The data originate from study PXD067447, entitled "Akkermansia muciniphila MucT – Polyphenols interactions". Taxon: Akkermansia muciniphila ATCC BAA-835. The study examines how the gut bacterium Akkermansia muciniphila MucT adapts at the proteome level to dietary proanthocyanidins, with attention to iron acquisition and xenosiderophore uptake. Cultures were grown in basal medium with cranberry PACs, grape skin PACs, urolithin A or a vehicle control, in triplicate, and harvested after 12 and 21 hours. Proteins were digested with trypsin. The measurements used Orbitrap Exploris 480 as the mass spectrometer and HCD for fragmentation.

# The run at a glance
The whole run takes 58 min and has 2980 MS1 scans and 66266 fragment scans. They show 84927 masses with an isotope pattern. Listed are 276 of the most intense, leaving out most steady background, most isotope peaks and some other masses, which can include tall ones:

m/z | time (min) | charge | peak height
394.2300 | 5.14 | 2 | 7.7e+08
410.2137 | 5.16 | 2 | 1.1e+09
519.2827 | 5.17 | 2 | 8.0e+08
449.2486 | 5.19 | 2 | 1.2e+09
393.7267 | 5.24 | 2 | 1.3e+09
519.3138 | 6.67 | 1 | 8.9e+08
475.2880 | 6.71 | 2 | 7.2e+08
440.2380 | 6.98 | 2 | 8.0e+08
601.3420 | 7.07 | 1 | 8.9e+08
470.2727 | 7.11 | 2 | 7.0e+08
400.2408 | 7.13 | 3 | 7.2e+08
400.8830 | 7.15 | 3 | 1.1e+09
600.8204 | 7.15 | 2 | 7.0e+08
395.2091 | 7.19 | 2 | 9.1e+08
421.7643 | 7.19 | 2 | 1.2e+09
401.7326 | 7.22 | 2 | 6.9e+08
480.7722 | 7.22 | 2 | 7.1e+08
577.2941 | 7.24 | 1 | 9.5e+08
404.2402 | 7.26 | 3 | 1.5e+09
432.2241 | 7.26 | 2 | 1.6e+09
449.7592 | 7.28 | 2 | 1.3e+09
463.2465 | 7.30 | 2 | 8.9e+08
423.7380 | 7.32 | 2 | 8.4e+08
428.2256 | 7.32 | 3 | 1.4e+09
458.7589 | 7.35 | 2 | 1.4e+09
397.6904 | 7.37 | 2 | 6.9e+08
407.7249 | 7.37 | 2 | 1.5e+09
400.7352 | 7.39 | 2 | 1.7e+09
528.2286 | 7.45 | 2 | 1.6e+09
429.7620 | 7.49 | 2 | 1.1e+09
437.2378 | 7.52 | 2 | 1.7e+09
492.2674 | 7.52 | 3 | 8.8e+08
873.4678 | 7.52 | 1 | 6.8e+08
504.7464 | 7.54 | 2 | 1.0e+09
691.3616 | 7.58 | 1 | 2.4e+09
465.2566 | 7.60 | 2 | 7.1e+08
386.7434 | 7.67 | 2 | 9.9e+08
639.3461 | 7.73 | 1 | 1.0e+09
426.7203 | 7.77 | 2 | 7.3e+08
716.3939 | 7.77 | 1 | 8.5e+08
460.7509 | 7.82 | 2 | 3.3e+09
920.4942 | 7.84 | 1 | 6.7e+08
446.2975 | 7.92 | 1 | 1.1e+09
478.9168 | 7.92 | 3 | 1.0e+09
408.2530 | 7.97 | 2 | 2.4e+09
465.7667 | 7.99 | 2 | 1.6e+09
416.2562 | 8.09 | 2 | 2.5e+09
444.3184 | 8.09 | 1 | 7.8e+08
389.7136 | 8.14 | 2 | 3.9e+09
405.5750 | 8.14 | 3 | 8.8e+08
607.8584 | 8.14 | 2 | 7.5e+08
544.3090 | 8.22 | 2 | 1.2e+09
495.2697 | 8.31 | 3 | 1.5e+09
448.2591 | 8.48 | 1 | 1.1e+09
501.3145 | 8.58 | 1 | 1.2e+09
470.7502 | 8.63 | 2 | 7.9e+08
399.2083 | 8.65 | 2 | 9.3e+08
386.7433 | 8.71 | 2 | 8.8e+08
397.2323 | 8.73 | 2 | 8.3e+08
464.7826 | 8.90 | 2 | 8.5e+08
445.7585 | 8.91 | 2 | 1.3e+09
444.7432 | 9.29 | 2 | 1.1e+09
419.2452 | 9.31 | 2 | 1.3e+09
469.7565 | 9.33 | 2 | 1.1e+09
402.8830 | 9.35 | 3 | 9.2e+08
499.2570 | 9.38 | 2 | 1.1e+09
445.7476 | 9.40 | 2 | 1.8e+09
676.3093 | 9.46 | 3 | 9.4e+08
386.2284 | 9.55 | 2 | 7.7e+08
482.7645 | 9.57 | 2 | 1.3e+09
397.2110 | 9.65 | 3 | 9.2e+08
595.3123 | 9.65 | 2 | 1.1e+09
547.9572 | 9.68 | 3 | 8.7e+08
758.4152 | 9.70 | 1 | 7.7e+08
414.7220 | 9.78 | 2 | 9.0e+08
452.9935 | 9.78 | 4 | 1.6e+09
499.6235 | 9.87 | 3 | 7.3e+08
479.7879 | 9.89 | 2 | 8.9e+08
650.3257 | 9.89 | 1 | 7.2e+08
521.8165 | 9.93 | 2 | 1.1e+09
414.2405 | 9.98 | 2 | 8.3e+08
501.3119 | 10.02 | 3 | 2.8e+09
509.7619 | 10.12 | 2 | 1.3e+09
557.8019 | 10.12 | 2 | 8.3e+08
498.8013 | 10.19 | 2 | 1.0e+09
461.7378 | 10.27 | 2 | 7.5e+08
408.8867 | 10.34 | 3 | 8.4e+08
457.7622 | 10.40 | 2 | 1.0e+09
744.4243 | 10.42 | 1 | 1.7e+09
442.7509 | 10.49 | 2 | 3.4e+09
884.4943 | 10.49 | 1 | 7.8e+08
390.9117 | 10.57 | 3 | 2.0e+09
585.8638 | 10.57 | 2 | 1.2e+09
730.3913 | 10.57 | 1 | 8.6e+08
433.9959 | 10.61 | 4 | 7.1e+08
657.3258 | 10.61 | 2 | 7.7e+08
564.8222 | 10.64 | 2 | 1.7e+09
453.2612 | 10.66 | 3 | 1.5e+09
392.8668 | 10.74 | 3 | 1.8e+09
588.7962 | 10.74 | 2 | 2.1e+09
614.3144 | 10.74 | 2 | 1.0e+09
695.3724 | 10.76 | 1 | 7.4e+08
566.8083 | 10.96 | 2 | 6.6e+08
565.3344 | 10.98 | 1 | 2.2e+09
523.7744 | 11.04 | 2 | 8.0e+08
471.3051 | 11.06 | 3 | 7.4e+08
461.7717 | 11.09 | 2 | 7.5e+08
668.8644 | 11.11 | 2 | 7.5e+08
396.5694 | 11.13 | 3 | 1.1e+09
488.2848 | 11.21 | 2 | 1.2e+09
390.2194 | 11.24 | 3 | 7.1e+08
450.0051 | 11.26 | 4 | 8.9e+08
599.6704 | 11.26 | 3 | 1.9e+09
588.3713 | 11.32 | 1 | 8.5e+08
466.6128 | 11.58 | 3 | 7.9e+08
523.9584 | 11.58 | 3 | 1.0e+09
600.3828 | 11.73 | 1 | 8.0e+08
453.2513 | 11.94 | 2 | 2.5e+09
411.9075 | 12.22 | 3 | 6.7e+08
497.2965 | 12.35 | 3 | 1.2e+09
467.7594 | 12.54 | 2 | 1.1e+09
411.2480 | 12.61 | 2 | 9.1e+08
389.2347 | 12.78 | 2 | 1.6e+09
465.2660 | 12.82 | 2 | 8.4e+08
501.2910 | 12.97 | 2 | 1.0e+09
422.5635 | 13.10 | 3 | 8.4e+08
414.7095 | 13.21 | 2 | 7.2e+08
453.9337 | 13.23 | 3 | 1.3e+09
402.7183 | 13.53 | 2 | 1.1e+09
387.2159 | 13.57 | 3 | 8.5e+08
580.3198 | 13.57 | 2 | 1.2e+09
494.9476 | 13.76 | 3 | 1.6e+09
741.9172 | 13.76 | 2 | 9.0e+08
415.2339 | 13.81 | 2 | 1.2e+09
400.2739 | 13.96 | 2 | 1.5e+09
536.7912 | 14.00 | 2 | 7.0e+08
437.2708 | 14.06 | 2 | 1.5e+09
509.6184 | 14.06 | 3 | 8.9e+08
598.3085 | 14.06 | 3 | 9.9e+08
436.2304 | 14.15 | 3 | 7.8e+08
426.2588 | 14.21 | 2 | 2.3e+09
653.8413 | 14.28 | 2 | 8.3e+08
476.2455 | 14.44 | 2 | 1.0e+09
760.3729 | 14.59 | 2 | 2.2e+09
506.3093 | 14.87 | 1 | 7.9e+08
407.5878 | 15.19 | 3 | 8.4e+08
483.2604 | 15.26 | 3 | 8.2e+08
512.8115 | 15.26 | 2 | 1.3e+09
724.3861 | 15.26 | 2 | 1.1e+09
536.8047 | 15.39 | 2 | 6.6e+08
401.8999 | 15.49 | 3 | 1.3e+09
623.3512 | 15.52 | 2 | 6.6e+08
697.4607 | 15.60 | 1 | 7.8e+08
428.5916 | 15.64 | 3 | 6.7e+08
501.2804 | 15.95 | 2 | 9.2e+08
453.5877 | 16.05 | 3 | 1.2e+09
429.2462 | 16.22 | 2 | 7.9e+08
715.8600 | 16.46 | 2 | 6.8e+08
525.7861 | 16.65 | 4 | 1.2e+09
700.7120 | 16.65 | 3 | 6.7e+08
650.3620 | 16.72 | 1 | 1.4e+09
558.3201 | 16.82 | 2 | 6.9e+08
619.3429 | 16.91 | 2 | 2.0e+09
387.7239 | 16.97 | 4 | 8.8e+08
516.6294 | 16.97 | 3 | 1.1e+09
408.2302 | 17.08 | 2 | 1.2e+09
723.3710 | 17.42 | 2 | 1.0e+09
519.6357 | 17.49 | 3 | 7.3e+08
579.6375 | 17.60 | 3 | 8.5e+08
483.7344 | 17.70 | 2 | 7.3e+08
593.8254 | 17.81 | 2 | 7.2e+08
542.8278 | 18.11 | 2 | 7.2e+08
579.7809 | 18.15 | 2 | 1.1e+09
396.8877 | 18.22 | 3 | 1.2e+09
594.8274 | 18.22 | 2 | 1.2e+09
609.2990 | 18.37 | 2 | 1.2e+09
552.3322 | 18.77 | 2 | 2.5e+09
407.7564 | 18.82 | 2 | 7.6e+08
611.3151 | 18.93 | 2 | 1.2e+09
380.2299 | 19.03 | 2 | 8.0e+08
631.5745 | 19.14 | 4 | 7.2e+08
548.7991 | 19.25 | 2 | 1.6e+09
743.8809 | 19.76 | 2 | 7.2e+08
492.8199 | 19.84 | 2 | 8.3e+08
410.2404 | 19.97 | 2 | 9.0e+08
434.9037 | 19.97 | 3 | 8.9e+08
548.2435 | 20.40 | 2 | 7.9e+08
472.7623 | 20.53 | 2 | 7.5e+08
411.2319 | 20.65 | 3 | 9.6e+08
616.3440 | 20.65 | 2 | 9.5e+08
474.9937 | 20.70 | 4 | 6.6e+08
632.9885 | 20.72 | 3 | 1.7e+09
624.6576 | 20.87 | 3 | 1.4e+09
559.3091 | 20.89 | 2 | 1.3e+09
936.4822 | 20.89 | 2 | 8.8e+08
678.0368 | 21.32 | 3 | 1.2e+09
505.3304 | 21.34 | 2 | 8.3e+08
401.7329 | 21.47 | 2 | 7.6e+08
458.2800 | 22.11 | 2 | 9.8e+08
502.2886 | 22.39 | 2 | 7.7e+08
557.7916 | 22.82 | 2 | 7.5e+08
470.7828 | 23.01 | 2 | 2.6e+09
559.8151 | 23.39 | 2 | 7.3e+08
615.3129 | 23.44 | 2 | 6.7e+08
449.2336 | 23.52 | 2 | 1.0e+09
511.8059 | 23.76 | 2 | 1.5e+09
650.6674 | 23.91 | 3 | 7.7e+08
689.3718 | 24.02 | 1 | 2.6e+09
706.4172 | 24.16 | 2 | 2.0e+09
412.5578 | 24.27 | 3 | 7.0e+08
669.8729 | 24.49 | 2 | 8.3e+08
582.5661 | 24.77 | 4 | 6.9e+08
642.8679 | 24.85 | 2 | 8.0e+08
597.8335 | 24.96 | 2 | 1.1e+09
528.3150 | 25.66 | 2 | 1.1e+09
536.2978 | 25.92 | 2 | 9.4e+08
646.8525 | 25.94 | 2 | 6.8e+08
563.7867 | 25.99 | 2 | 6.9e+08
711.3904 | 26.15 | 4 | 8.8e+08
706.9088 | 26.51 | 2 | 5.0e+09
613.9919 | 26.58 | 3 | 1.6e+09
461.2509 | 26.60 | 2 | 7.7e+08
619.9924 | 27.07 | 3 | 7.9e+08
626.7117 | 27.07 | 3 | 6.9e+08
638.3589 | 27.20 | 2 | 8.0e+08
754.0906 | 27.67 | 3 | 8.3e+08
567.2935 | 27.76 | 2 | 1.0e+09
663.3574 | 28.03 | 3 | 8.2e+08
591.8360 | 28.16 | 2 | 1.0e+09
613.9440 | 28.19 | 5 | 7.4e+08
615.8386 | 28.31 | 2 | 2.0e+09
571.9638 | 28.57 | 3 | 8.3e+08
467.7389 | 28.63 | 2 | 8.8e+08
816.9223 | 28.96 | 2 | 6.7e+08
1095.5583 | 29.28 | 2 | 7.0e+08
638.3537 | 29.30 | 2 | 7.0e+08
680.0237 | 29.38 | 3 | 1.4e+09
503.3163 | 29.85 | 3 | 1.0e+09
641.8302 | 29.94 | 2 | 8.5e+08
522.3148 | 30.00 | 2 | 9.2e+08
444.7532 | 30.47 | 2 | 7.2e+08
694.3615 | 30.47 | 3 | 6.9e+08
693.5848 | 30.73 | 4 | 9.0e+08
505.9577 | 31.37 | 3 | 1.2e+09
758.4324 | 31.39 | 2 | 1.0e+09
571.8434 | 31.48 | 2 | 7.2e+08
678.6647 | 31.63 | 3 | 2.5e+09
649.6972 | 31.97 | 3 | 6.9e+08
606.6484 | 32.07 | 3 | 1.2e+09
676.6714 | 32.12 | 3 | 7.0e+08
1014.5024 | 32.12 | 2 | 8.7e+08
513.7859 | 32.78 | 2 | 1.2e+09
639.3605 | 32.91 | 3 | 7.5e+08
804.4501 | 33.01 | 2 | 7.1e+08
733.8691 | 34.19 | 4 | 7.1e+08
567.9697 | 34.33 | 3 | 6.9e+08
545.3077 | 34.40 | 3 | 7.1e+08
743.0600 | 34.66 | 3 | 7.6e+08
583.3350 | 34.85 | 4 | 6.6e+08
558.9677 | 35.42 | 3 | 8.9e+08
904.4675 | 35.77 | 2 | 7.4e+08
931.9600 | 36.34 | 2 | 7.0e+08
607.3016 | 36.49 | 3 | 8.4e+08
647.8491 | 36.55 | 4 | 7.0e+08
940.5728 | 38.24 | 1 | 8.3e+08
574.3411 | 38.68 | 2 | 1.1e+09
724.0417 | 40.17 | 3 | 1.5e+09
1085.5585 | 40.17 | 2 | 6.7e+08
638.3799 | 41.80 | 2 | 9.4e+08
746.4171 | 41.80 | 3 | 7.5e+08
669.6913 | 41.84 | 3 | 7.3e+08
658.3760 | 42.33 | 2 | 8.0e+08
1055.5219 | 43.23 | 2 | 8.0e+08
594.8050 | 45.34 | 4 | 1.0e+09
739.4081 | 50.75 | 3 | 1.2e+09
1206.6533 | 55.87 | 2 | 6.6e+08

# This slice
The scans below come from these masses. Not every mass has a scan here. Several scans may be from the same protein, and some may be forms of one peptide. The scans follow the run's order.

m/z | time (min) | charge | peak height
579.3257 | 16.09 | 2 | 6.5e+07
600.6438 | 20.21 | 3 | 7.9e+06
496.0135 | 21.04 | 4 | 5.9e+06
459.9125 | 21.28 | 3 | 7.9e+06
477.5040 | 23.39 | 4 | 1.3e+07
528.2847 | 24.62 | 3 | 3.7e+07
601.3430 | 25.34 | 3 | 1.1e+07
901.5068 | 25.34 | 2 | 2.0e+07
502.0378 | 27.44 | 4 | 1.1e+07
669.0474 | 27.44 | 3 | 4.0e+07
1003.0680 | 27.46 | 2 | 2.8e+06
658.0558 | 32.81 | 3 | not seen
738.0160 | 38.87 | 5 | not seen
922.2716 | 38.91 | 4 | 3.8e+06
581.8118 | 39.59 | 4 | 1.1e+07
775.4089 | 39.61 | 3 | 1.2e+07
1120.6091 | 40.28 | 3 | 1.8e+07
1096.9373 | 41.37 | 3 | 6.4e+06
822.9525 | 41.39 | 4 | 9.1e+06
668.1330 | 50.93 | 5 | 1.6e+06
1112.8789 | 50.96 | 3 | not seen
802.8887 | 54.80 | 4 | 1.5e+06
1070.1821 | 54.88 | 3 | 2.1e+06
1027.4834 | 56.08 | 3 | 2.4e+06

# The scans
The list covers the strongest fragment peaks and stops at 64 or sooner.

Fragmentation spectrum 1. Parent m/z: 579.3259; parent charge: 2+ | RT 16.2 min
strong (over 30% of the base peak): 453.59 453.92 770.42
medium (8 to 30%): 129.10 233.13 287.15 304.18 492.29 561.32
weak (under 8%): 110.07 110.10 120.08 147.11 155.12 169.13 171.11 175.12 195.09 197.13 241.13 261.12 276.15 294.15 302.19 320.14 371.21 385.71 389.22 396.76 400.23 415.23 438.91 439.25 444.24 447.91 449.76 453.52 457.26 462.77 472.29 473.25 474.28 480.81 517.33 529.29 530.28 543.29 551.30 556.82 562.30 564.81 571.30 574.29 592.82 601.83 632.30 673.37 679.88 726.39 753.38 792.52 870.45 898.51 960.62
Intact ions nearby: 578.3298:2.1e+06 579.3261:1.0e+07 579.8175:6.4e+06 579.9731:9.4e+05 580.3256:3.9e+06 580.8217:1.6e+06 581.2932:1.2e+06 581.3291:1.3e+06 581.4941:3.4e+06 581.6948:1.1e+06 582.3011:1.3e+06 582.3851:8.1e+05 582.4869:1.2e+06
Peak annotations: none made
Best match: unidentified

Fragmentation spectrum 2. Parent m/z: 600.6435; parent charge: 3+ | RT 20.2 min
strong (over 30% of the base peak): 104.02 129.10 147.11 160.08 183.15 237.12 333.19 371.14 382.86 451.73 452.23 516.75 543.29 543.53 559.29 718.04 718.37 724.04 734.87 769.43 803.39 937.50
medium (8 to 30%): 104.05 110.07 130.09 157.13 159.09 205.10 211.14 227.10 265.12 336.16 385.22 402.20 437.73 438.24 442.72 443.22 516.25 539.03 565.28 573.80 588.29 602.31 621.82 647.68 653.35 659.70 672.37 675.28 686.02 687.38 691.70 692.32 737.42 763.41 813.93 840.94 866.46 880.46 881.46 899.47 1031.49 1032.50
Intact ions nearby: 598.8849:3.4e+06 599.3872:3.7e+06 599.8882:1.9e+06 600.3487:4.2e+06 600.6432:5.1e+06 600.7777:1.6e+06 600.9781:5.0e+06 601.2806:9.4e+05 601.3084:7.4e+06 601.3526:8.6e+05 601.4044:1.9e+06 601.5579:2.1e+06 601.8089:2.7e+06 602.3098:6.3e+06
Peak annotations: {"y1-H2O": 129.10, "y1-NH3": 130.09, "y1": 147.11, "imm W": 159.09, "y2": 333.19, "b7^2": 402.20, "b8-H2O^2": 442.72, "b8-H2O^2 13C": 443.22, "b8^2": 451.73, "b8^2 13C": 452.23, "b9^2": 516.25, "y4": 559.29, "y5": 672.37, "b6": 675.28, "y6": 769.43, "b7": 803.39, "y7-H2O": 880.46, "y7-H2O 13C": 881.46, "b9": 1031.49, "b9 13C": 1032.50}
Best match: C(+71.04)TGRGEKVEPLPEWK
Confidence: 65%
Also possible: none in contention
Source protein: 4-diphosphocytidyl-2-C-methyl-D-erythritol kinase (ispE, B2URD5), if the peptide is right

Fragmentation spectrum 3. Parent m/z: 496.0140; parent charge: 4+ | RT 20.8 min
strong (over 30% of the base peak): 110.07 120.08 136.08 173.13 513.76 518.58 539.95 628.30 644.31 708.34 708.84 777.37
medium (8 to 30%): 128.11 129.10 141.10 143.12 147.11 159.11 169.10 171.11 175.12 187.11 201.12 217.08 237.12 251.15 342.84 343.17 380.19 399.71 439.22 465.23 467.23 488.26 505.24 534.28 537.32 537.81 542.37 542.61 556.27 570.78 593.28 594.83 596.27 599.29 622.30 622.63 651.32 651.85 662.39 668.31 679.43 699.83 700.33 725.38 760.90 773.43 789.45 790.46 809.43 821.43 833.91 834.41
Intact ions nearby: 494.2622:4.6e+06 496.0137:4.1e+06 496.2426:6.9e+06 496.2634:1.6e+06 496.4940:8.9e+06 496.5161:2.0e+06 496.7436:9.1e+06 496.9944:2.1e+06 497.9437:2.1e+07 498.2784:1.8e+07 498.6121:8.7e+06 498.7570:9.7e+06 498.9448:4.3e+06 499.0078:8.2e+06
Peak annotations: {"imm H": 110.07, "imm F": 120.08, "y1-H2O": 129.10, "imm Y": 136.08, "y1": 147.11, "a2": 173.13, "b2": 201.12, "y10^2": 537.32, "y15^3": 539.95, "y11^2": 594.83, "y12^2": 651.85, "y6": 679.43, "y13^2": 725.38, "y14^2": 760.90, "y15^2": 809.43}
Best match: VTYPAFNDGSHIHGPKLK
Confidence: 99%
Also possible: none in contention
Source protein: Redoxin domain protein (Amuc_2173, B2UPV2)

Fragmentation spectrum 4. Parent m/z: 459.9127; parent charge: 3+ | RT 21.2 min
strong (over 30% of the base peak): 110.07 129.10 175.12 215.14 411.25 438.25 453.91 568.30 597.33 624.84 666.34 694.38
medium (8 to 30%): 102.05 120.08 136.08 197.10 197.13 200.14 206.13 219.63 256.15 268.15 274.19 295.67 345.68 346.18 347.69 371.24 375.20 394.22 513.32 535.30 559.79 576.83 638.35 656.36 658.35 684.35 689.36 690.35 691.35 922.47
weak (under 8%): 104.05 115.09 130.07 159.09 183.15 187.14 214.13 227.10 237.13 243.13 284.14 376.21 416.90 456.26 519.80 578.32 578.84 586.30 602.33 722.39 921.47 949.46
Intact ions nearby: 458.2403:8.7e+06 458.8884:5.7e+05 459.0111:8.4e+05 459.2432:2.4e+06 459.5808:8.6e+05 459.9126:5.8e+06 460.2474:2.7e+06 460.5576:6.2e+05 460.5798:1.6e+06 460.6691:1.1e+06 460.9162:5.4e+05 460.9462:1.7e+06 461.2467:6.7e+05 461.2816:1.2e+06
Peak annotations: {"a1": 102.05, "imm M": 104.05, "imm H": 110.07, "imm W": 159.09, "y1": 175.12, "y3^2": 206.13, "internal GR": 214.13, "a2": 215.14, "b4-H2O^2": 219.63, "internal HV": 237.13, "b2": 243.13, "internal PW-CO": 256.15, "b5-H2O^2": 268.15, "y2": 274.19, "internal PW": 284.14, "y5^2": 347.69, "y3-NH3": 394.22, "y3": 411.25, "y10^3": 416.90, "b4-H2O": 438.25, "prec-H2O^3": 453.91, "b4": 456.26, "b5-H2O": 535.30, "y9-NH3^2": 559.79, "y9^2": 568.30, "y4": 597.33, "y10^2": 624.84, "b6-H2O": 666.34, "b6": 684.35, "y5": 694.38, "y7": 922.47, "b8-H2O": 949.46}
Best match: ELGRPMPWHVR
Confidence: 99%
Also possible: none in contention
Source protein: 4-diphosphocytidyl-2-C-methyl-D-erythritol kinase (ispE, B2URD5)

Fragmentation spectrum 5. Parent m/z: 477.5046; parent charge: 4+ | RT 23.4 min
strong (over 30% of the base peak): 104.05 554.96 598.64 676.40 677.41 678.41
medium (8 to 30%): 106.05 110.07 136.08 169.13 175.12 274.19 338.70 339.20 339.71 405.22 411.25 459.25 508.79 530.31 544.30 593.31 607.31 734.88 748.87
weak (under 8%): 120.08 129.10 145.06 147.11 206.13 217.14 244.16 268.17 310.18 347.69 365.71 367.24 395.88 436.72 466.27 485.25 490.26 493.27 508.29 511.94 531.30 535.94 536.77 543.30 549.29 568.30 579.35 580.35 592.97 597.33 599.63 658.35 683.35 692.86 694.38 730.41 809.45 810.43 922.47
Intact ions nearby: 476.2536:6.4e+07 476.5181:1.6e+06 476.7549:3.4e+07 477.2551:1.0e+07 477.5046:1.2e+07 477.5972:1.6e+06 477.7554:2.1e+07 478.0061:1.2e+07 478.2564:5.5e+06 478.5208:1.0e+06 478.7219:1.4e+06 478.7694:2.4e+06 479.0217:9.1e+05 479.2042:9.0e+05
Compared with scan 4, this peptide measures about 529.27 Da heavier. The peaks in common include that scan's y2, y3, y3^2, y4, y5, y5^2, y7 and y9^2.
Peak annotations: {"imm M": 104.05, "imm H": 110.07, "y1": 175.12, "y3^2": 206.13, "a2": 217.14, "y2": 274.19, "y5^2": 347.69, "y3": 411.25, "b8^2": 493.27, "y12^3": 511.94, "y13^3": 554.96, "y9^2": 568.30, "y4": 597.33, "y14^3": 598.64, "b10^2": 607.31, "y5": 694.38, "b12^2": 748.87, "y7": 922.47}
Best match: LMERELGRPMPWHVR
Confidence: 99%
Also possible: none in contention
Source protein: 4-diphosphocytidyl-2-C-methyl-D-erythritol kinase (ispE, B2URD5)

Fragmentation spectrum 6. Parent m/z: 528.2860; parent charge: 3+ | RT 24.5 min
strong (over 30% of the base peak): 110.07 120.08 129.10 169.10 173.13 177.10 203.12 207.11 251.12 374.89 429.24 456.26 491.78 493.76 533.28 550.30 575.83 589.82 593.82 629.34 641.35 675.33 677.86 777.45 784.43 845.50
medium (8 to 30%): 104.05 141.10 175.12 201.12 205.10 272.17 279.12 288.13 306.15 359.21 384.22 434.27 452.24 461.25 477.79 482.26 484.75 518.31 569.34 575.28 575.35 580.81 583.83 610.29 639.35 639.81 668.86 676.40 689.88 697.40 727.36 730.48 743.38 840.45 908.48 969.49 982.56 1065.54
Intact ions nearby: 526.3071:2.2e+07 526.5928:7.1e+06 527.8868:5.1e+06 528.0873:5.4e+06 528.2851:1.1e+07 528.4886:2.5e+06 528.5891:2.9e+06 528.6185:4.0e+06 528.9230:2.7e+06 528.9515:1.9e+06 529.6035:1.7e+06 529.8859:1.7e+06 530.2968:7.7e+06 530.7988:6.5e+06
Peak annotations: {"imm H": 110.07, "imm F": 120.08, "y1": 175.12, "a2": 177.10, "b2": 205.10, "y2": 272.17, "b3-H2O": 288.13, "b3": 306.15, "y3": 359.21, "y8-H2O^2": 452.24, "y4": 456.26, "y8^2": 461.25, "y10^2": 533.28, "y5": 569.34, "y11-H2O^2": 580.81, "y11^2": 589.82, "y12^2": 639.35, "y13^2": 689.88, "y6": 697.40, "y7": 784.43, "y10": 1065.54}
Best match: GFTVIGSHSQLPSPR
Confidence: 99%
Also possible: none in contention
Source protein: Redoxin domain protein (Amuc_2173, B2UPV2)

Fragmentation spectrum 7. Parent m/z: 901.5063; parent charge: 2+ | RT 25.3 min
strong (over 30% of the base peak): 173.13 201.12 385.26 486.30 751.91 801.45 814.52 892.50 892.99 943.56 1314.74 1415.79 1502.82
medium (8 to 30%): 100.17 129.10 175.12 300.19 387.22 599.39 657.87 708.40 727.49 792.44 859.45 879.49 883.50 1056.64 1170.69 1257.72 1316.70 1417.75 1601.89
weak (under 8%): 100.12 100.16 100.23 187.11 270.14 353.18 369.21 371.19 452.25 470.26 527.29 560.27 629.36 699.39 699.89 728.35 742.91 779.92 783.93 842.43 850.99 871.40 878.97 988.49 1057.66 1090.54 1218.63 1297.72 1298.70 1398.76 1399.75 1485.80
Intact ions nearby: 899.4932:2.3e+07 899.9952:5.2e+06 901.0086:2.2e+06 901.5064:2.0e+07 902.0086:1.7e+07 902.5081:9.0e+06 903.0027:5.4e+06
Peak annotations: {"a2": 173.13, "y1": 175.12, "internal VS": 187.11, "b2": 201.12, "b3": 300.19, "b4-H2O": 369.21, "y3": 385.26, "b4": 387.22, "b5-H2O": 470.26, "y4": 486.30, "b6-H2O": 527.29, "y5": 599.39, "y11^2": 629.36, "y12^2": 657.87, "y13-H2O^2": 699.39, "y13-NH3^2": 699.89, "y13^2": 708.40, "y6": 727.49, "y14-H2O^2": 742.91, "y14^2": 751.91, "y15-H2O^2": 792.44, "y15^2": 801.45, "y7": 814.52, "y16^2": 850.99, "b9": 859.45, "prec-H2O^2": 892.50, "prec-NH3^2": 892.99, "y8": 943.56, "y9": 1056.64, "y10": 1170.69, "y11": 1257.72, "y12-NH3": 1297.72, "b13-H2O": 1298.70, "y12": 1314.74, "b13": 1316.70, "y13-NH3": 1398.76, "b14-H2O": 1399.75, "y13": 1415.79, "b14": 1417.75, "y14-NH3": 1485.80, "y14": 1502.82, "y15": 1601.89}
Best match: TVVSTGSNIESKITPLR
Confidence: 99%
Also possible: none in contention
Source protein: Redoxin domain protein (Amuc_2173, B2UPV2)

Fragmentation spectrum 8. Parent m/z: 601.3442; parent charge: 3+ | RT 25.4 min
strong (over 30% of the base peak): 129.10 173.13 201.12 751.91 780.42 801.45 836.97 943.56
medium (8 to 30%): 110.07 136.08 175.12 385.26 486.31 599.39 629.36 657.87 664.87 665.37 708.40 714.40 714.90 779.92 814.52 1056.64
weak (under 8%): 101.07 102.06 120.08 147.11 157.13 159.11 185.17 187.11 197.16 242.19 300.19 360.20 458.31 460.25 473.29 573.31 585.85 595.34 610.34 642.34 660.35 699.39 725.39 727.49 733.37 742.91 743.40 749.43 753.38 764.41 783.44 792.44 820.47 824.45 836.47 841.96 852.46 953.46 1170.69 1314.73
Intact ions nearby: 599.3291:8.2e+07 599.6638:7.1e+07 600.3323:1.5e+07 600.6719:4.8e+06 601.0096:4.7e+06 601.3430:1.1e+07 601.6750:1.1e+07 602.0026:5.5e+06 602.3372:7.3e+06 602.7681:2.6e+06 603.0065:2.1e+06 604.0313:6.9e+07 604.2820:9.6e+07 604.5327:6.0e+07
Same neutral mass as scan 7, at another charge and at about the same time. Shared peaks include that scan's y9, y10, y11^2, y12, y12^2, y13^2, y14^2 and y15^2.
Peak annotations: {"imm E": 102.06, "internal VS-CO": 159.11, "a2": 173.13, "y1": 175.12, "internal VS": 187.11, "b2": 201.12, "internal KI": 242.19, "b3": 300.19, "y3": 385.26, "y4": 486.31, "y10^2": 585.85, "prec-H2O^3": 595.34, "y5": 599.39, "y11^2": 629.36, "y12^2": 657.87, "y13-H2O^2": 699.39, "y13^2": 708.40, "y14-H2O^2": 742.91, "y14-NH3^2": 743.40, "y14^2": 751.91, "y15-H2O^2": 792.44, "y15^2": 801.45, "y7": 814.52, "y8": 943.56, "y9": 1056.64, "y10": 1170.69, "y12": 1314.73}
Best match: TVVSTGSNIESKITPLR
Confidence: 90%
Also possible: none in contention
Source protein: Redoxin domain protein (Amuc_2173, B2UPV2)

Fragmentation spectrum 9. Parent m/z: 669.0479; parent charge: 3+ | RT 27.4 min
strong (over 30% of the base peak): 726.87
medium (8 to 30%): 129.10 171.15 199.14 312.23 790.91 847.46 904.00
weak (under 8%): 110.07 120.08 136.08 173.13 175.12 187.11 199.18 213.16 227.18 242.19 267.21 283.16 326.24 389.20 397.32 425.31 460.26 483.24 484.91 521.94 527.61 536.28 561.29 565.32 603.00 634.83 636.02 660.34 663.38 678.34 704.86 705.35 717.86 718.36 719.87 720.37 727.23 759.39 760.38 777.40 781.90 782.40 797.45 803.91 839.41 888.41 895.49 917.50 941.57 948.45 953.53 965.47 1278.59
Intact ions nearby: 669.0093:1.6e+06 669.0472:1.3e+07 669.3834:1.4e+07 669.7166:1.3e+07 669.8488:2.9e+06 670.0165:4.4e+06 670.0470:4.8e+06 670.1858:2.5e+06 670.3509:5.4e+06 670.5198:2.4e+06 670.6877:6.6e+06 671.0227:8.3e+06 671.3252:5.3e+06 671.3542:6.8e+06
Peak annotations: {"imm F": 120.08, "imm Y": 136.08, "a2": 171.15, "y1": 175.12, "internal VS": 187.11, "b2": 199.14, "internal VL": 213.16, "internal LL": 227.18, "internal LK": 242.19, "y4^2": 283.16, "b3": 312.23, "internal VLL": 326.24, "y6^2": 389.20, "a4": 397.32, "b4": 425.31, "internal KPSF": 460.26, "y8^2": 483.24, "y10^2": 561.29, "y4": 565.32, "y16^3": 603.00, "y11^2": 634.83, "y17^3": 636.02, "prec-NH3^3": 663.38, "y12^2": 678.34, "y13-H2O^2": 717.86, "y13-NH3^2": 718.36, "y13^2": 726.87, "y6-H2O": 759.39, "y6-NH3": 760.38, "y6": 777.40, "y14-NH3^2": 782.40, "y14^2": 790.91, "y15^2": 847.46, "y16-NH3^2": 895.49, "y16^2": 904.00, "y8-NH3": 948.45, "y17^2": 953.53, "y8": 965.47}
Best match: VVLLKPSFGVSTPDAYRR
Confidence: 99%
Also possible: none in contention
Source protein: 4-diphosphocytidyl-2-C-methyl-D-erythritol kinase (ispE, B2URD5)

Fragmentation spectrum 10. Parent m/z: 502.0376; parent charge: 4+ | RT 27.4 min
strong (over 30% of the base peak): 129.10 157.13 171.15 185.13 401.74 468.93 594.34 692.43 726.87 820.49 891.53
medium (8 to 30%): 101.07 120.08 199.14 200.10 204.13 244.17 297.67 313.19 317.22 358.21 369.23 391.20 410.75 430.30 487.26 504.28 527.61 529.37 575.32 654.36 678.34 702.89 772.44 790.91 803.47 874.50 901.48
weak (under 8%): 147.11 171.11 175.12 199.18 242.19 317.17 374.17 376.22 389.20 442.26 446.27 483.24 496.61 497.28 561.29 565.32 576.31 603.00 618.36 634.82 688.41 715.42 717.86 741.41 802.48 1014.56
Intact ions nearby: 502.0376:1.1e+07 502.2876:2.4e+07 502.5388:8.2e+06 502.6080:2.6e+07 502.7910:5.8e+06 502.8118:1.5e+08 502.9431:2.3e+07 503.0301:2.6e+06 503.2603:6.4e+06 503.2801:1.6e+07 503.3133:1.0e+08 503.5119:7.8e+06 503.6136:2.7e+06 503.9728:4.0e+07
The same neutral mass as scan 9, in a different charge state and at about the same time. Shared peaks include scan 9's y6^2, y8^2, y10^2, y11^2, y12^2, y13^2, y14^2 and y16^3.
Peak annotations: {"imm F": 120.08, "a2": 171.15, "y1": 175.12, "b2": 199.14, "b6-NH3^2": 317.22, "y6^2": 389.20, "y8^2": 483.24, "y14^3": 527.61, "y10^2": 561.29, "y4": 565.32, "y16^3": 603.00, "y11^2": 634.82, "y12^2": 678.34, "y13-H2O^2": 717.86, "y13^2": 726.87, "y14^2": 790.91}
Best match: VVLLKPSFGVSTPDAYRR
Confidence: 99%
Also possible: none in contention
Source protein: 4-diphosphocytidyl-2-C-methyl-D-erythritol kinase (ispE, B2URD5)
Further peaks fit a co-eluting peptide: IAQYVLLGK (2+), giving y1 147.11, b2 185.13, y2 204.13, b3 313.19, y4 430.30, y5 529.37, b5 575.32, b6 688.41, y6 692.43, y7 820.49, y8 891.53

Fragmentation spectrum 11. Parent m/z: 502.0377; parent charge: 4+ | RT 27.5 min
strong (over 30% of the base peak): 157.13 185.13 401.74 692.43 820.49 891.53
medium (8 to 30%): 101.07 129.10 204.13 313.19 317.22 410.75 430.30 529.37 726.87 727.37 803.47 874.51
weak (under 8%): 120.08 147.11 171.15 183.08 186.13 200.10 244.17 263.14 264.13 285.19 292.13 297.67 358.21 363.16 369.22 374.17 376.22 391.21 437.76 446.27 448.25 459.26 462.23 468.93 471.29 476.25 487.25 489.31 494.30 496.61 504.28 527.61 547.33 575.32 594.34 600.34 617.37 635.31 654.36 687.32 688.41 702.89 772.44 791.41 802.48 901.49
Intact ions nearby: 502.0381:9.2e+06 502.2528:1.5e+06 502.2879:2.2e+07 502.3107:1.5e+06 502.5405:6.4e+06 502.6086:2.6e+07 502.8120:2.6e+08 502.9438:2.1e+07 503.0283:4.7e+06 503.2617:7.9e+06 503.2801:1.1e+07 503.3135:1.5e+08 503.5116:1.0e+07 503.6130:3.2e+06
Peak annotations: {"imm F": 120.08, "a2": 171.15, "b6-NH3^2": 317.22, "b9^2": 471.29, "y14^3": 527.61, "y13^2": 726.87, "y13^2 13C": 727.37}
Best match: VVLLKPSFGVSTPDAYRR
Confidence: 60%
Also possible: none in contention
Source protein: 4-diphosphocytidyl-2-C-methyl-D-erythritol kinase (ispE, B2URD5), if the peptide is right
Further peaks fit a co-eluting peptide: IAQYVLLGK (2+), giving y1 147.11, b2 185.13, y2 204.13, b3 313.19, y4 430.30, b4 476.25, y5 529.37, b5 575.32, y6 692.43, y7 820.49, y8 891.53

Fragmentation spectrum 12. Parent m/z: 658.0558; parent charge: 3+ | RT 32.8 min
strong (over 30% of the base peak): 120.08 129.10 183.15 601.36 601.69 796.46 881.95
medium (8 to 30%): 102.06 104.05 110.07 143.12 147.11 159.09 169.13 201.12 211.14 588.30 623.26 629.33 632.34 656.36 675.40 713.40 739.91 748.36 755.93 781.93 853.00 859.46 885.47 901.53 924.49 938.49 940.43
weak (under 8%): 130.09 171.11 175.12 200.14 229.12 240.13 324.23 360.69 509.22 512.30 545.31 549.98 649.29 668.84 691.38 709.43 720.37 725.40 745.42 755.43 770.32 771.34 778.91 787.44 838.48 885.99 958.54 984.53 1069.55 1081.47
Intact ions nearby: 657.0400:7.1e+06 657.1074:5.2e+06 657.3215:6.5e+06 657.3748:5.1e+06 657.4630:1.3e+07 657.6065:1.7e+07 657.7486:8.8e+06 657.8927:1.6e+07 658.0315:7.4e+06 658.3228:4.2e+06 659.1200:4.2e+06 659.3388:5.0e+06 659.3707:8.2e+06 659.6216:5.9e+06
Peak annotations: {"imm E": 102.06, "y1-H2O": 129.10, "y1-NH3": 130.09, "a2": 143.12, "y1": 147.11, "b2": 171.11, "y2-H2O": 200.14, "y2-NH3": 201.12, "internal LPI": 324.23, "y16^3": 601.36, "y12^2": 675.40, "y6": 709.43, "y13^2": 739.91, "y14-H2O^2": 787.44, "y14^2": 796.46, "y15^2": 853.00, "y16^2": 901.53}
Best match: GLPILEGVELNKYKSLAK
Confidence: 90%
Also possible: none in contention
Source protein: Redoxin domain protein (Amuc_2173, B2UPV2)

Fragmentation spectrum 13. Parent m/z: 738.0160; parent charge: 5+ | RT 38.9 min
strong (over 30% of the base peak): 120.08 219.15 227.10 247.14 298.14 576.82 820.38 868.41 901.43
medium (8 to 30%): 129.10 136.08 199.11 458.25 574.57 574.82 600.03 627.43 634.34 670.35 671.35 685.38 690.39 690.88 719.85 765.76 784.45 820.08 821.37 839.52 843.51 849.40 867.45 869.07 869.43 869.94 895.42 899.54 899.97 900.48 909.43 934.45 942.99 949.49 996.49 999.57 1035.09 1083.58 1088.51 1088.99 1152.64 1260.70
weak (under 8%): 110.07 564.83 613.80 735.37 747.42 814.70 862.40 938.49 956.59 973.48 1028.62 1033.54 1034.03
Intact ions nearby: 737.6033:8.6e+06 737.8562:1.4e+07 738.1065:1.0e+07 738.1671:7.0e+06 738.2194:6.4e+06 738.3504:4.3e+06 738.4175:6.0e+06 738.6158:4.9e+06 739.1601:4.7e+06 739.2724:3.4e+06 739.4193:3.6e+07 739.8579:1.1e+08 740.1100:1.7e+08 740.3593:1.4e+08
Peak annotations: {"imm H": 110.07, "imm F": 120.08, "y1-H2O": 129.10, "imm Y": 136.08, "internal PEA": 298.14, "y19^3": 600.03, "y22^3": 690.39, "y24^3": 765.76, "y9": 843.51, "y19^2": 899.54, "y10": 956.59, "y21^2": 999.57, "y22^2": 1035.09, "b11-H2O": 1260.70}
Best match: KITFPIYQSLSIPEAPCPGGLPHAVLIGANGKVVAK
Confidence: 60%
Also possible: none in contention
Source protein: Redoxin domain protein (Amuc_2173, B2UPV2), if the peptide is right

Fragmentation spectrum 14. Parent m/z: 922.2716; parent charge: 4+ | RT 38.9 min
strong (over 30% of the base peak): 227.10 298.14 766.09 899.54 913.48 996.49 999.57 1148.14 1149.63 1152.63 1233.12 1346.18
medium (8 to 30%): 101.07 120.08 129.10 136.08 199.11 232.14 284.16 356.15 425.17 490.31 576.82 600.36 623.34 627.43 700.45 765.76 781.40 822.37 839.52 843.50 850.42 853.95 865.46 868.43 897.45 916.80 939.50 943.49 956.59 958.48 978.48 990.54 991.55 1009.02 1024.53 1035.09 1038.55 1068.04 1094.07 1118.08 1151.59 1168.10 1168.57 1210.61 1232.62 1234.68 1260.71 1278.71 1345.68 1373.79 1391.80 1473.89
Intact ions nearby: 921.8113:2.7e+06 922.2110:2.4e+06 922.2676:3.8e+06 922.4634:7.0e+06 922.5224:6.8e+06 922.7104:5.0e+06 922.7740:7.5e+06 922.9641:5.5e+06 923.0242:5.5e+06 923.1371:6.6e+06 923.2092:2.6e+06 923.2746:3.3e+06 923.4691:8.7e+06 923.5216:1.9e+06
Peak annotations: {"imm Q": 101.07, "imm F": 120.08, "y1-H2O": 129.10, "imm Y": 136.08, "internal PEA": 298.14, "b4": 490.31, "b6": 700.45, "y24^3": 765.76, "y24^3 13C": 766.09, "y9": 843.50, "y19^2": 899.54, "y10": 956.59, "b8": 991.55, "y21^2": 999.57, "y22^2": 1035.09, "y24^2": 1148.14, "b11-H2O": 1260.71, "b11": 1278.71, "b12-H2O": 1373.79, "b12": 1391.80, "y15": 1473.89}
Best match: KITFPIYQSLSIPEAPCPGGLPHAVLIGANGKVVAK
Confidence: 90%
Also possible: none in contention
Source protein: Redoxin domain protein (Amuc_2173, B2UPV2)
Further peaks fit a co-eluting peptide: LGMHLAGTSQPEESISYFDEILDPSEPDPVRKK (4+), giving b6 623.34, y5 627.43, b8 781.40, b9 868.43, b10 996.49

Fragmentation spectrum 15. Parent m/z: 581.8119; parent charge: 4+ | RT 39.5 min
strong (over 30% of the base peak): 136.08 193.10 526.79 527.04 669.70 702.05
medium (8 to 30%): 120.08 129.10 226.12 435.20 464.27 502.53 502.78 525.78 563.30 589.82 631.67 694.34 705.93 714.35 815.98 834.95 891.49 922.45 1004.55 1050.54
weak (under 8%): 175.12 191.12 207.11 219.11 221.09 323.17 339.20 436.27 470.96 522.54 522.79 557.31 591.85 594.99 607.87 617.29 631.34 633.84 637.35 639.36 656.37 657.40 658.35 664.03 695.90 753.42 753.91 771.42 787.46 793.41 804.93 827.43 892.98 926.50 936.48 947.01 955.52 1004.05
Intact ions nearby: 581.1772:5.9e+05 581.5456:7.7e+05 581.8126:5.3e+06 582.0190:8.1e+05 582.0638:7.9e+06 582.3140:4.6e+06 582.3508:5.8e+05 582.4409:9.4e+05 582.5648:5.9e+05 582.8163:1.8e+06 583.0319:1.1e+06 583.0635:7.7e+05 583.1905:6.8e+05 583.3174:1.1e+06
Peak annotations: {"imm Y": 136.08, "y1": 175.12, "a2": 193.10, "b2": 221.09, "internal PQ": 226.12, "internal PPQ": 323.17, "internal PQL": 339.20, "y3": 435.20, "y11^3": 464.27, "y16^4": 502.53, "y16^4 13C": 502.78, "y8^2": 525.78, "y17^4": 526.79, "y17^4 13C": 527.04, "y4": 563.30, "y9^2": 589.82, "y15^3": 637.35, "y10^2": 639.36, "y16^3": 669.70, "y5": 694.34, "y11^2": 695.90, "y17^3": 702.05, "internal PPQLYD": 714.35, "y12^2": 753.42, "y6": 793.41, "y13^2": 834.95, "y14^2": 891.49, "y7": 922.45, "y15-NH3^2": 947.01, "y15^2": 955.52, "y16^2": 1004.05, "y16^2 13C": 1004.55, "y8": 1050.54}
Best match: GYPPQLYDLVKKEVMKMER
Confidence: 99%
Also possible: none in contention
Source protein: Redoxin domain protein (Amuc_2173, B2UPV2)

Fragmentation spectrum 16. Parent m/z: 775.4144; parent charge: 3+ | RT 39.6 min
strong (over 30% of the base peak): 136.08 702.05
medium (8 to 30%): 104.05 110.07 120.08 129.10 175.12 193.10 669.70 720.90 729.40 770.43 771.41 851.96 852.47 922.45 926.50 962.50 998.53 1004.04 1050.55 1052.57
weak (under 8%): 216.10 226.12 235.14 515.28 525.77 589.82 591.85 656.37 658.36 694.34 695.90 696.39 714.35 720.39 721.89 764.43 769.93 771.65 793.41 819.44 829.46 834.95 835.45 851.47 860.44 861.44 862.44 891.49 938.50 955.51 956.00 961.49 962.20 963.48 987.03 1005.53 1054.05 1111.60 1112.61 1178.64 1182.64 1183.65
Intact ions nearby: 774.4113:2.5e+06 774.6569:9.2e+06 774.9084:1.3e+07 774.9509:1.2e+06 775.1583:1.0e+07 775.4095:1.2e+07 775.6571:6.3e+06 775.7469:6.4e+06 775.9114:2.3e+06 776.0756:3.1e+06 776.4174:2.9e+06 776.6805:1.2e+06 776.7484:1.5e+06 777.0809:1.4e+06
Same neutral mass as scan 15, at another charge and at about the same time. Shared peaks include scan 15's y9^2, y11^2, y13^2, y14^2, y15^2, y16^2, y16^3 and y17^3.
Peak annotations: {"imm M": 104.05, "imm Y": 136.08, "y1": 175.12, "a2": 193.10, "y8^2": 525.77, "y9^2": 589.82, "y16^3": 669.70, "y5": 694.34, "y11^2": 695.90, "y17^3": 702.05, "internal PPQLYD": 714.35, "y6": 793.41, "y13^2": 834.95, "y13^2 13C": 835.45, "y14^2": 891.49, "y7": 922.45, "y15^2": 955.51, "y16^2": 1004.04, "y8": 1050.55, "y17^2": 1052.57, "y9": 1178.64}
Best match: GYPPQLYDLVKKEVMKMER
Confidence: 99%
Also possible: none in contention
Source protein: Redoxin domain protein (Amuc_2173, B2UPV2)
Further peaks fit a co-eluting peptide: KDLGLMAMTYGNVYVASVALGAKDEHTLK (4+), giving b6 658.36, b7 729.40, b8 860.44, y9 998.53

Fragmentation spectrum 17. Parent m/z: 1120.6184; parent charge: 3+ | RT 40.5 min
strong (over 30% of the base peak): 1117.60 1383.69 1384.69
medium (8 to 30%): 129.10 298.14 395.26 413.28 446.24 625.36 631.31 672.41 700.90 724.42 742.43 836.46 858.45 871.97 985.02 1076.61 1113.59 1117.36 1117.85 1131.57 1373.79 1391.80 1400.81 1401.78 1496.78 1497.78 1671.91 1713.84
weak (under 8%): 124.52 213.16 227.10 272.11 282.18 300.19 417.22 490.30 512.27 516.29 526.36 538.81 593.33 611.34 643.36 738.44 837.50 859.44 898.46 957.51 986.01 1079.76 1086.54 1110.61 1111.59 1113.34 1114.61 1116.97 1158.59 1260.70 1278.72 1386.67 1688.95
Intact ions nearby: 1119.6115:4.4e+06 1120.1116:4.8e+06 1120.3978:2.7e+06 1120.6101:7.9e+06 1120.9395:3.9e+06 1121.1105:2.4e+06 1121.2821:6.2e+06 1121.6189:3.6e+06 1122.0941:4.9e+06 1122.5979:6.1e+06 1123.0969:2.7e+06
Peak annotations: {"y1-H2O": 129.10, "internal PEA": 298.14, "y5": 446.24, "b4": 490.30, "y11^2": 538.81, "y7": 672.41, "y15^2": 700.90, "y17^2": 836.46, "y18^2": 871.97, "y20^2": 985.02, "y11": 1076.61, "prec-H2O^3": 1114.61, "b11-H2O": 1260.70, "b11": 1278.72, "b12-H2O": 1373.79, "b12": 1391.80, "y15": 1400.81, "y17": 1671.91, "b15": 1688.95}
Best match: KITFPIYQSLSIPEAPC(+71.04)PGGLPHAVLIGANGK
Confidence: 40%
Also possible: none in contention
Source protein: Redoxin domain protein (Amuc_2173, B2UPV2), if the peptide is right

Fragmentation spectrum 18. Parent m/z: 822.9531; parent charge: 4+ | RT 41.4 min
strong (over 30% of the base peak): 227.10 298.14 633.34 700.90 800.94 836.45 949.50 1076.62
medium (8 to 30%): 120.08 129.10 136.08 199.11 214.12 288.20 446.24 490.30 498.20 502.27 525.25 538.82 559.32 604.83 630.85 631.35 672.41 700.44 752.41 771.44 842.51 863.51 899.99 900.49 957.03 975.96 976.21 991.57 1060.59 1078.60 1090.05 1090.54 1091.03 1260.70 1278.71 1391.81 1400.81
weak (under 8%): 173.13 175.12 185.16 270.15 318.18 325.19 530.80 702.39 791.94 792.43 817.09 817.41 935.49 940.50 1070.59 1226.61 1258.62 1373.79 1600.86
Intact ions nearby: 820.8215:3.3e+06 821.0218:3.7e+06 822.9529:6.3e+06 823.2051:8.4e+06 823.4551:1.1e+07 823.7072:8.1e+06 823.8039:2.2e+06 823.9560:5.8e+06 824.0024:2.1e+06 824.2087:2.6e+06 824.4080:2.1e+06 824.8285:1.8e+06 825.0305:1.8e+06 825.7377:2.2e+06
Relative to scan 14, this peptide measures about 397.27 Da lighter. The peaks in common include that scan's b4, b6, b8, b11 and b12. Shifted by that mass, divided by the ion's charge: scan 14's y9 to 446.24 (y5 here), y10 to 559.32 (y6 here), y15 to 1076.62 (y11 here), y19^2 to 700.90 (y15^2 here), y21^2 to 800.94 (y17^2 here).
Peak annotations: {"imm F": 120.08, "y1-H2O": 129.10, "imm Y": 136.08, "internal PE-CO": 199.11, "internal PE": 227.10, "internal PEA": 298.14, "y3": 318.18, "internal PGGL": 325.19, "y5": 446.24, "b4": 490.30, "internal PEAPC": 498.20, "internal PIYQ": 502.27, "internal PCPGGL": 525.25, "b9-H2O^2": 530.80, "y11^2": 538.82, "y6": 559.32, "b11-H2O^2": 630.85, "b11-H2O^2 13C": 631.35, "y20^3": 633.34, "y7": 672.41, "b6": 700.44, "y15^2": 700.90, "internal PIYQSL": 702.39, "y16^2": 752.41, "y17-NH3^2": 792.43, "y17^2": 800.94, "y18^2": 836.45, "y9": 842.51, "b7": 863.51, "y20-H2O^2": 940.50, "y20^2": 949.50, "b8": 991.57, "b9-H2O": 1060.59, "y11": 1076.62, "b9": 1078.60, "b11-H2O": 1260.70, "b11": 1278.71, "b12-H2O": 1373.79, "b12": 1391.81, "y15": 1400.81, "y17": 1600.86}
Best match: KITFPIYQSLSIPEAPCPGGLPHAVLIGANGK
Confidence: 99%
Also possible: none in contention
Source protein: Redoxin domain protein (Amuc_2173, B2UPV2)

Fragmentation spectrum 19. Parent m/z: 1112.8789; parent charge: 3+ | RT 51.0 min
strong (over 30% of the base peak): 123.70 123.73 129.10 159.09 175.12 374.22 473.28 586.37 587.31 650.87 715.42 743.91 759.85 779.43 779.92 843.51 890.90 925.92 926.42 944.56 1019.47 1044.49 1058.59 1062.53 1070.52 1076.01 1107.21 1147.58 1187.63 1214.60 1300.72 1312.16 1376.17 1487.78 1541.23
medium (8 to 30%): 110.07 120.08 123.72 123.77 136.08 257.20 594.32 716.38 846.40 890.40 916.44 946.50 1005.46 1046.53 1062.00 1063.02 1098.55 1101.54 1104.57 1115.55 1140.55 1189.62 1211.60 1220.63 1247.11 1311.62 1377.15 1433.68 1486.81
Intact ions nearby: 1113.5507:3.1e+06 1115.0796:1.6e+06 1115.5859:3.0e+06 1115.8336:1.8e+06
Peak annotations: {"imm F": 120.08, "b2^2": 129.10, "imm W": 159.09, "y1": 175.12, "b2": 257.20, "y3": 374.22, "y4": 473.28, "y5": 586.37, "b5": 587.31, "y10^2": 594.32, "y11^2": 650.87, "y6": 715.42, "y12^2": 743.91, "y13^2": 779.43, "y13^2 13C": 779.92, "y7": 843.51, "b16^2": 890.40, "b16^2 13C": 890.90, "b8": 916.44, "b17^2": 925.92, "b17^2 13C": 926.42, "y8": 944.56, "b9": 1044.49, "y9": 1058.59, "y18^2": 1062.00, "prec-NH3^3": 1107.21, "b10": 1115.55, "y10": 1187.63, "b11": 1214.60, "y11": 1300.72, "b23^2": 1311.62, "y12": 1486.81}
Best match: KKTNDEEAQAVCEAFDAWLENTKEIVQAR
Confidence: 99%
Also possible: none in contention
Source protein: Redoxin domain protein (Amuc_2173, B2UPV2)

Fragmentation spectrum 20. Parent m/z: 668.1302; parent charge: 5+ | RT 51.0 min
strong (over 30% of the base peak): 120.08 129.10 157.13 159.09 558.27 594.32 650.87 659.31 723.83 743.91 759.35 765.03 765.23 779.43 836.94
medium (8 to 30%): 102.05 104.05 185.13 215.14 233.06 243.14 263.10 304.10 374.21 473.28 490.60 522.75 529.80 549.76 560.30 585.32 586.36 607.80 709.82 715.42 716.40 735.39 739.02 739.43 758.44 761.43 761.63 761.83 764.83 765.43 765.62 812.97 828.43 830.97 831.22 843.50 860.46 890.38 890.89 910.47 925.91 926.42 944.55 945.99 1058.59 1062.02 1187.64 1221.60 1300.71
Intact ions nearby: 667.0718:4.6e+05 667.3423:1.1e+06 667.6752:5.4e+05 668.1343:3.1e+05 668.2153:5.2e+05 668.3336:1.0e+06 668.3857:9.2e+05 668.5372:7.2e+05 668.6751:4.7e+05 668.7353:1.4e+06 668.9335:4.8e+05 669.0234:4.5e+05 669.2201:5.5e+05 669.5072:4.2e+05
Same neutral mass as scan 19, in a different charge state and at about the same time. The peaks in common include that scan's y9, y10, y10^2, y11, y11^2, y12^2, y13^2 and y18^2.
Peak annotations: {"imm E": 102.05, "imm F": 120.08, "b2^2": 129.10, "imm W": 159.09, "internal LE-CO": 215.14, "internal CE": 233.06, "internal LE": 243.14, "internal FD": 263.10, "internal CEA": 304.10, "y3": 374.21, "y4": 473.28, "b9^2": 522.75, "y9^2": 529.80, "b10-NH3^2": 549.76, "b10^2": 558.27, "y10-H2O^2": 585.32, "y10^2": 594.32, "b11^2": 607.80, "y11^2": 650.87, "b12^2": 659.31, "y6": 715.42, "b13^2": 723.83, "y12-NH3^2": 735.39, "y12^2": 743.91, "b14^2": 759.35, "y13^2": 779.43, "y14-NH3^2": 828.43, "y14^2": 836.94, "y7": 843.50, "y15^2": 910.47, "b17^2": 925.91, "y8": 944.55, "y16^2": 945.99, "y9": 1058.59, "y18^2": 1062.02, "y10": 1187.64, "y11": 1300.71}
Best match: KKTNDEEAQAVCEAFDAWLENTKEIVQAR
Confidence: 99%
Also possible: none in contention
Source protein: Redoxin domain protein (Amuc_2173, B2UPV2)

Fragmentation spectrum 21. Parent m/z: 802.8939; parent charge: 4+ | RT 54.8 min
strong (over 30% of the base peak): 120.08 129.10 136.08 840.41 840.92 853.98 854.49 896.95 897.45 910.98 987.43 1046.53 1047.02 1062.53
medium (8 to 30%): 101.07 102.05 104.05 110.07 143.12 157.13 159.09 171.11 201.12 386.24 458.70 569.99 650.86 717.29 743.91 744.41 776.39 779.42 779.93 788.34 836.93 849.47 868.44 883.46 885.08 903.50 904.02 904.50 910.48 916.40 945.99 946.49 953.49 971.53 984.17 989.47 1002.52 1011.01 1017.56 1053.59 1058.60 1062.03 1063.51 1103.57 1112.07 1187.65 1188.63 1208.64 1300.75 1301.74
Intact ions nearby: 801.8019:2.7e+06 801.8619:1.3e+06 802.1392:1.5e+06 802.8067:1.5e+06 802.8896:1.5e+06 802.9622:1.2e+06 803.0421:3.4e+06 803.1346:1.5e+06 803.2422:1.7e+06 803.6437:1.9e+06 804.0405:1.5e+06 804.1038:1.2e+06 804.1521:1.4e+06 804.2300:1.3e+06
Compared with scan 20, this peptide measures about 128.07 Da lighter. Recurring here: that scan's y10, y11^2, y12^2, y13^2, y14^2, y15^2, y16^2 and y18^2.
Peak annotations: {"imm Q": 101.07, "imm E": 102.05, "imm F": 120.08, "imm W": 159.09, "b8^2": 458.70, "y11^2": 650.86, "b6": 717.29, "y12^2": 743.91, "y12^2 13C": 744.41, "y13^2": 779.42, "b7": 788.34, "y14^2": 836.93, "y15^2": 910.48, "y15^2 13C": 910.98, "b8": 916.40, "y16^2": 945.99, "y16^2 13C": 946.49, "b9": 987.43, "y9": 1058.60, "y18^2": 1062.03, "y18^2 13C": 1062.53, "y10": 1187.65}
Best match: KTNDEEAQAVCEAFDAWLENTKEIVQAR
Confidence: 90%
Also possible: none in contention
Source protein: Redoxin domain protein (Amuc_2173, B2UPV2)

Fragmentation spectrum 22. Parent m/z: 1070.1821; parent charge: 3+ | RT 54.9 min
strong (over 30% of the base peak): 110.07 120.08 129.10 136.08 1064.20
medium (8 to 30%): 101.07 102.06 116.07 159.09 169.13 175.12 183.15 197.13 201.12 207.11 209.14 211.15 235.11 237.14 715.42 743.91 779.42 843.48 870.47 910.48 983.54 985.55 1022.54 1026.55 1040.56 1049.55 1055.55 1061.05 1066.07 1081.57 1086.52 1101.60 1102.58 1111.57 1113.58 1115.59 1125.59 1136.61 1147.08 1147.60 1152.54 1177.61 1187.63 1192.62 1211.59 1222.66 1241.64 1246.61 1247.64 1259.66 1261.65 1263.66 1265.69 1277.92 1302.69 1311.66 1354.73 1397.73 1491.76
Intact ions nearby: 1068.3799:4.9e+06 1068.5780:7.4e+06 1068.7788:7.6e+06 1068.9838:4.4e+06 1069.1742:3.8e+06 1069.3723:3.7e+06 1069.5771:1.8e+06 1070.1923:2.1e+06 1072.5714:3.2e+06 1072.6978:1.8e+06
Same neutral mass as scan 21, in a different charge state and at about the same time. Shared peaks include scan 21's y10, y12^2, y13^2 and y15^2.
Peak annotations: {"imm Q": 101.07, "imm E": 102.06, "imm F": 120.08, "imm W": 159.09, "y1": 175.12, "y6": 715.42, "y12^2": 743.91, "y13^2": 779.42, "y15^2": 910.48, "prec-H2O^3": 1064.20, "b10": 1086.52, "y19^2": 1111.57, "y20^2": 1147.08, "y10": 1187.63, "y22^2": 1246.61}
Best match: KTNDEEAQAVCEAFDAWLENTKEIVQAR
Confidence: 90%
Also possible: none in contention
Source protein: Redoxin domain protein (Amuc_2173, B2UPV2)

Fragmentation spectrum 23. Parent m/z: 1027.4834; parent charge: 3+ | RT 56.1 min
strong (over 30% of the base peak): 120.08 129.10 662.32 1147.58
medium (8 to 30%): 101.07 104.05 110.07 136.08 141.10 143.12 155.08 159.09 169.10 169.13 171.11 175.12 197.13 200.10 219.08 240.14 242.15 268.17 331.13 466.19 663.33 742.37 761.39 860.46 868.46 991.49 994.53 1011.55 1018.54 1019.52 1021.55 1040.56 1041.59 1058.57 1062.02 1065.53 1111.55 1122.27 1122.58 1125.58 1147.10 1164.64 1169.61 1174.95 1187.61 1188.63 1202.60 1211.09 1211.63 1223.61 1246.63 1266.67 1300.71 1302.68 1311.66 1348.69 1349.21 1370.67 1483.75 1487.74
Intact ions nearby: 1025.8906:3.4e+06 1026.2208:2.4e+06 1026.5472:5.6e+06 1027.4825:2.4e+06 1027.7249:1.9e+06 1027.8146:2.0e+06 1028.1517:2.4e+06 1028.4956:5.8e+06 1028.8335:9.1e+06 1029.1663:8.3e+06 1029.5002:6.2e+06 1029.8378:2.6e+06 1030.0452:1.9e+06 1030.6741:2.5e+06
Relative to scan 22, the neutral mass is about 128.10 Da lighter. The peaks in common include scan 22's y1, y19^2 and y22^2.
Peak annotations: {"imm Q": 101.07, "imm F": 120.08, "imm W": 159.09, "y1": 175.12, "b3": 331.13, "y18^2": 1062.02, "y19^2": 1111.55, "y21-NH3^2": 1202.60, "y21^2": 1211.09, "y22^2": 1246.63, "y11": 1300.71}
Best match: TNDEEAQAVCEAFDAWLENTKEIVQAR
Confidence: 90%
Also possible: none in contention
Source protein: Redoxin domain protein (Amuc_2173, B2UPV2)

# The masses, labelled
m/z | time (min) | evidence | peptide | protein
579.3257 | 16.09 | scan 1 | unlabelled | -
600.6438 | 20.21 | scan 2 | C(+71.04)TGRGEKVEPLPEWK (uncertain) | ispE, if the peptide is right
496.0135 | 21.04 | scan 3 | VTYPAFNDGSHIHGPKLK | Redoxin domain protein (B2UPV2)
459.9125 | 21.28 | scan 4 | ELGRPMPWHVR | ispE
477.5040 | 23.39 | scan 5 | LMERELGRPMPWHVR | ispE
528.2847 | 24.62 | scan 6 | GFTVIGSHSQLPSPR | Redoxin domain protein (B2UPV2)
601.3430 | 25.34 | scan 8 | TVVSTGSNIESKITPLR | Redoxin domain protein (B2UPV2)
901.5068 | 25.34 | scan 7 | TVVSTGSNIESKITPLR | Redoxin domain protein (B2UPV2)
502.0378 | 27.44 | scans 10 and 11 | VVLLKPSFGVSTPDAYRR | ispE
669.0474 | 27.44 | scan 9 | VVLLKPSFGVSTPDAYRR | ispE
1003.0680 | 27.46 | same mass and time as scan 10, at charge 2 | VVLLKPSFGVSTPDAYRR | ispE
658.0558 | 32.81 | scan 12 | GLPILEGVELNKYKSLAK | Redoxin domain protein (B2UPV2)
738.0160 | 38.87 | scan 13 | KITFPIYQSLSIPEAPCPGGLPHAVLIGANGKVVAK (uncertain) | Redoxin domain protein (B2UPV2), if the peptide is right
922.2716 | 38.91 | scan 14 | KITFPIYQSLSIPEAPCPGGLPHAVLIGANGKVVAK | Redoxin domain protein (B2UPV2)
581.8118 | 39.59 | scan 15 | GYPPQLYDLVKKEVMKMER | Redoxin domain protein (B2UPV2)
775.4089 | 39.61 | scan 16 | GYPPQLYDLVKKEVMKMER | Redoxin domain protein (B2UPV2)
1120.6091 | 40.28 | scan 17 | KITFPIYQSLSIPEAPC(+71.04)PGGLPHAVLIGANGK (only a guess) | Redoxin domain protein (B2UPV2), if the peptide is right
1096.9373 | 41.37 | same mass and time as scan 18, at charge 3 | KITFPIYQSLSIPEAPCPGGLPHAVLIGANGK | Redoxin domain protein (B2UPV2)
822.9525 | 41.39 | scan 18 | KITFPIYQSLSIPEAPCPGGLPHAVLIGANGK | Redoxin domain protein (B2UPV2)
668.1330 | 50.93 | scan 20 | KKTNDEEAQAVCEAFDAWLENTKEIVQAR | Redoxin domain protein (B2UPV2)
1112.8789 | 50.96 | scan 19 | KKTNDEEAQAVCEAFDAWLENTKEIVQAR | Redoxin domain protein (B2UPV2)
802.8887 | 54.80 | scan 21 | KTNDEEAQAVCEAFDAWLENTKEIVQAR | Redoxin domain protein (B2UPV2)
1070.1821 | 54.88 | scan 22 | KTNDEEAQAVCEAFDAWLENTKEIVQAR | Redoxin domain protein (B2UPV2)
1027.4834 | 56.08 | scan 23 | TNDEEAQAVCEAFDAWLENTKEIVQAR | Redoxin domain protein (B2UPV2)

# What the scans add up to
- Scans 3, 6, 7, 8, 12, 14, 15, 16, 18, 19, 20, 21, 22 and 23: 10 peptides of Redoxin domain protein (Amuc_2173, B2UPV2). These scans cover residues 33-50, 89-103 and 112-230 of its 336 residues. Scans 13 and 17 may belong here too.
- Scans 4, 5, 9 and 10: 3 peptides of 4-diphosphocytidyl-2-C-methyl-D-erythritol kinase (ispE, B2URD5). These scans cover residues 71-85 and 165-182 of its 282 residues. Scans 2 and 11 may belong here too.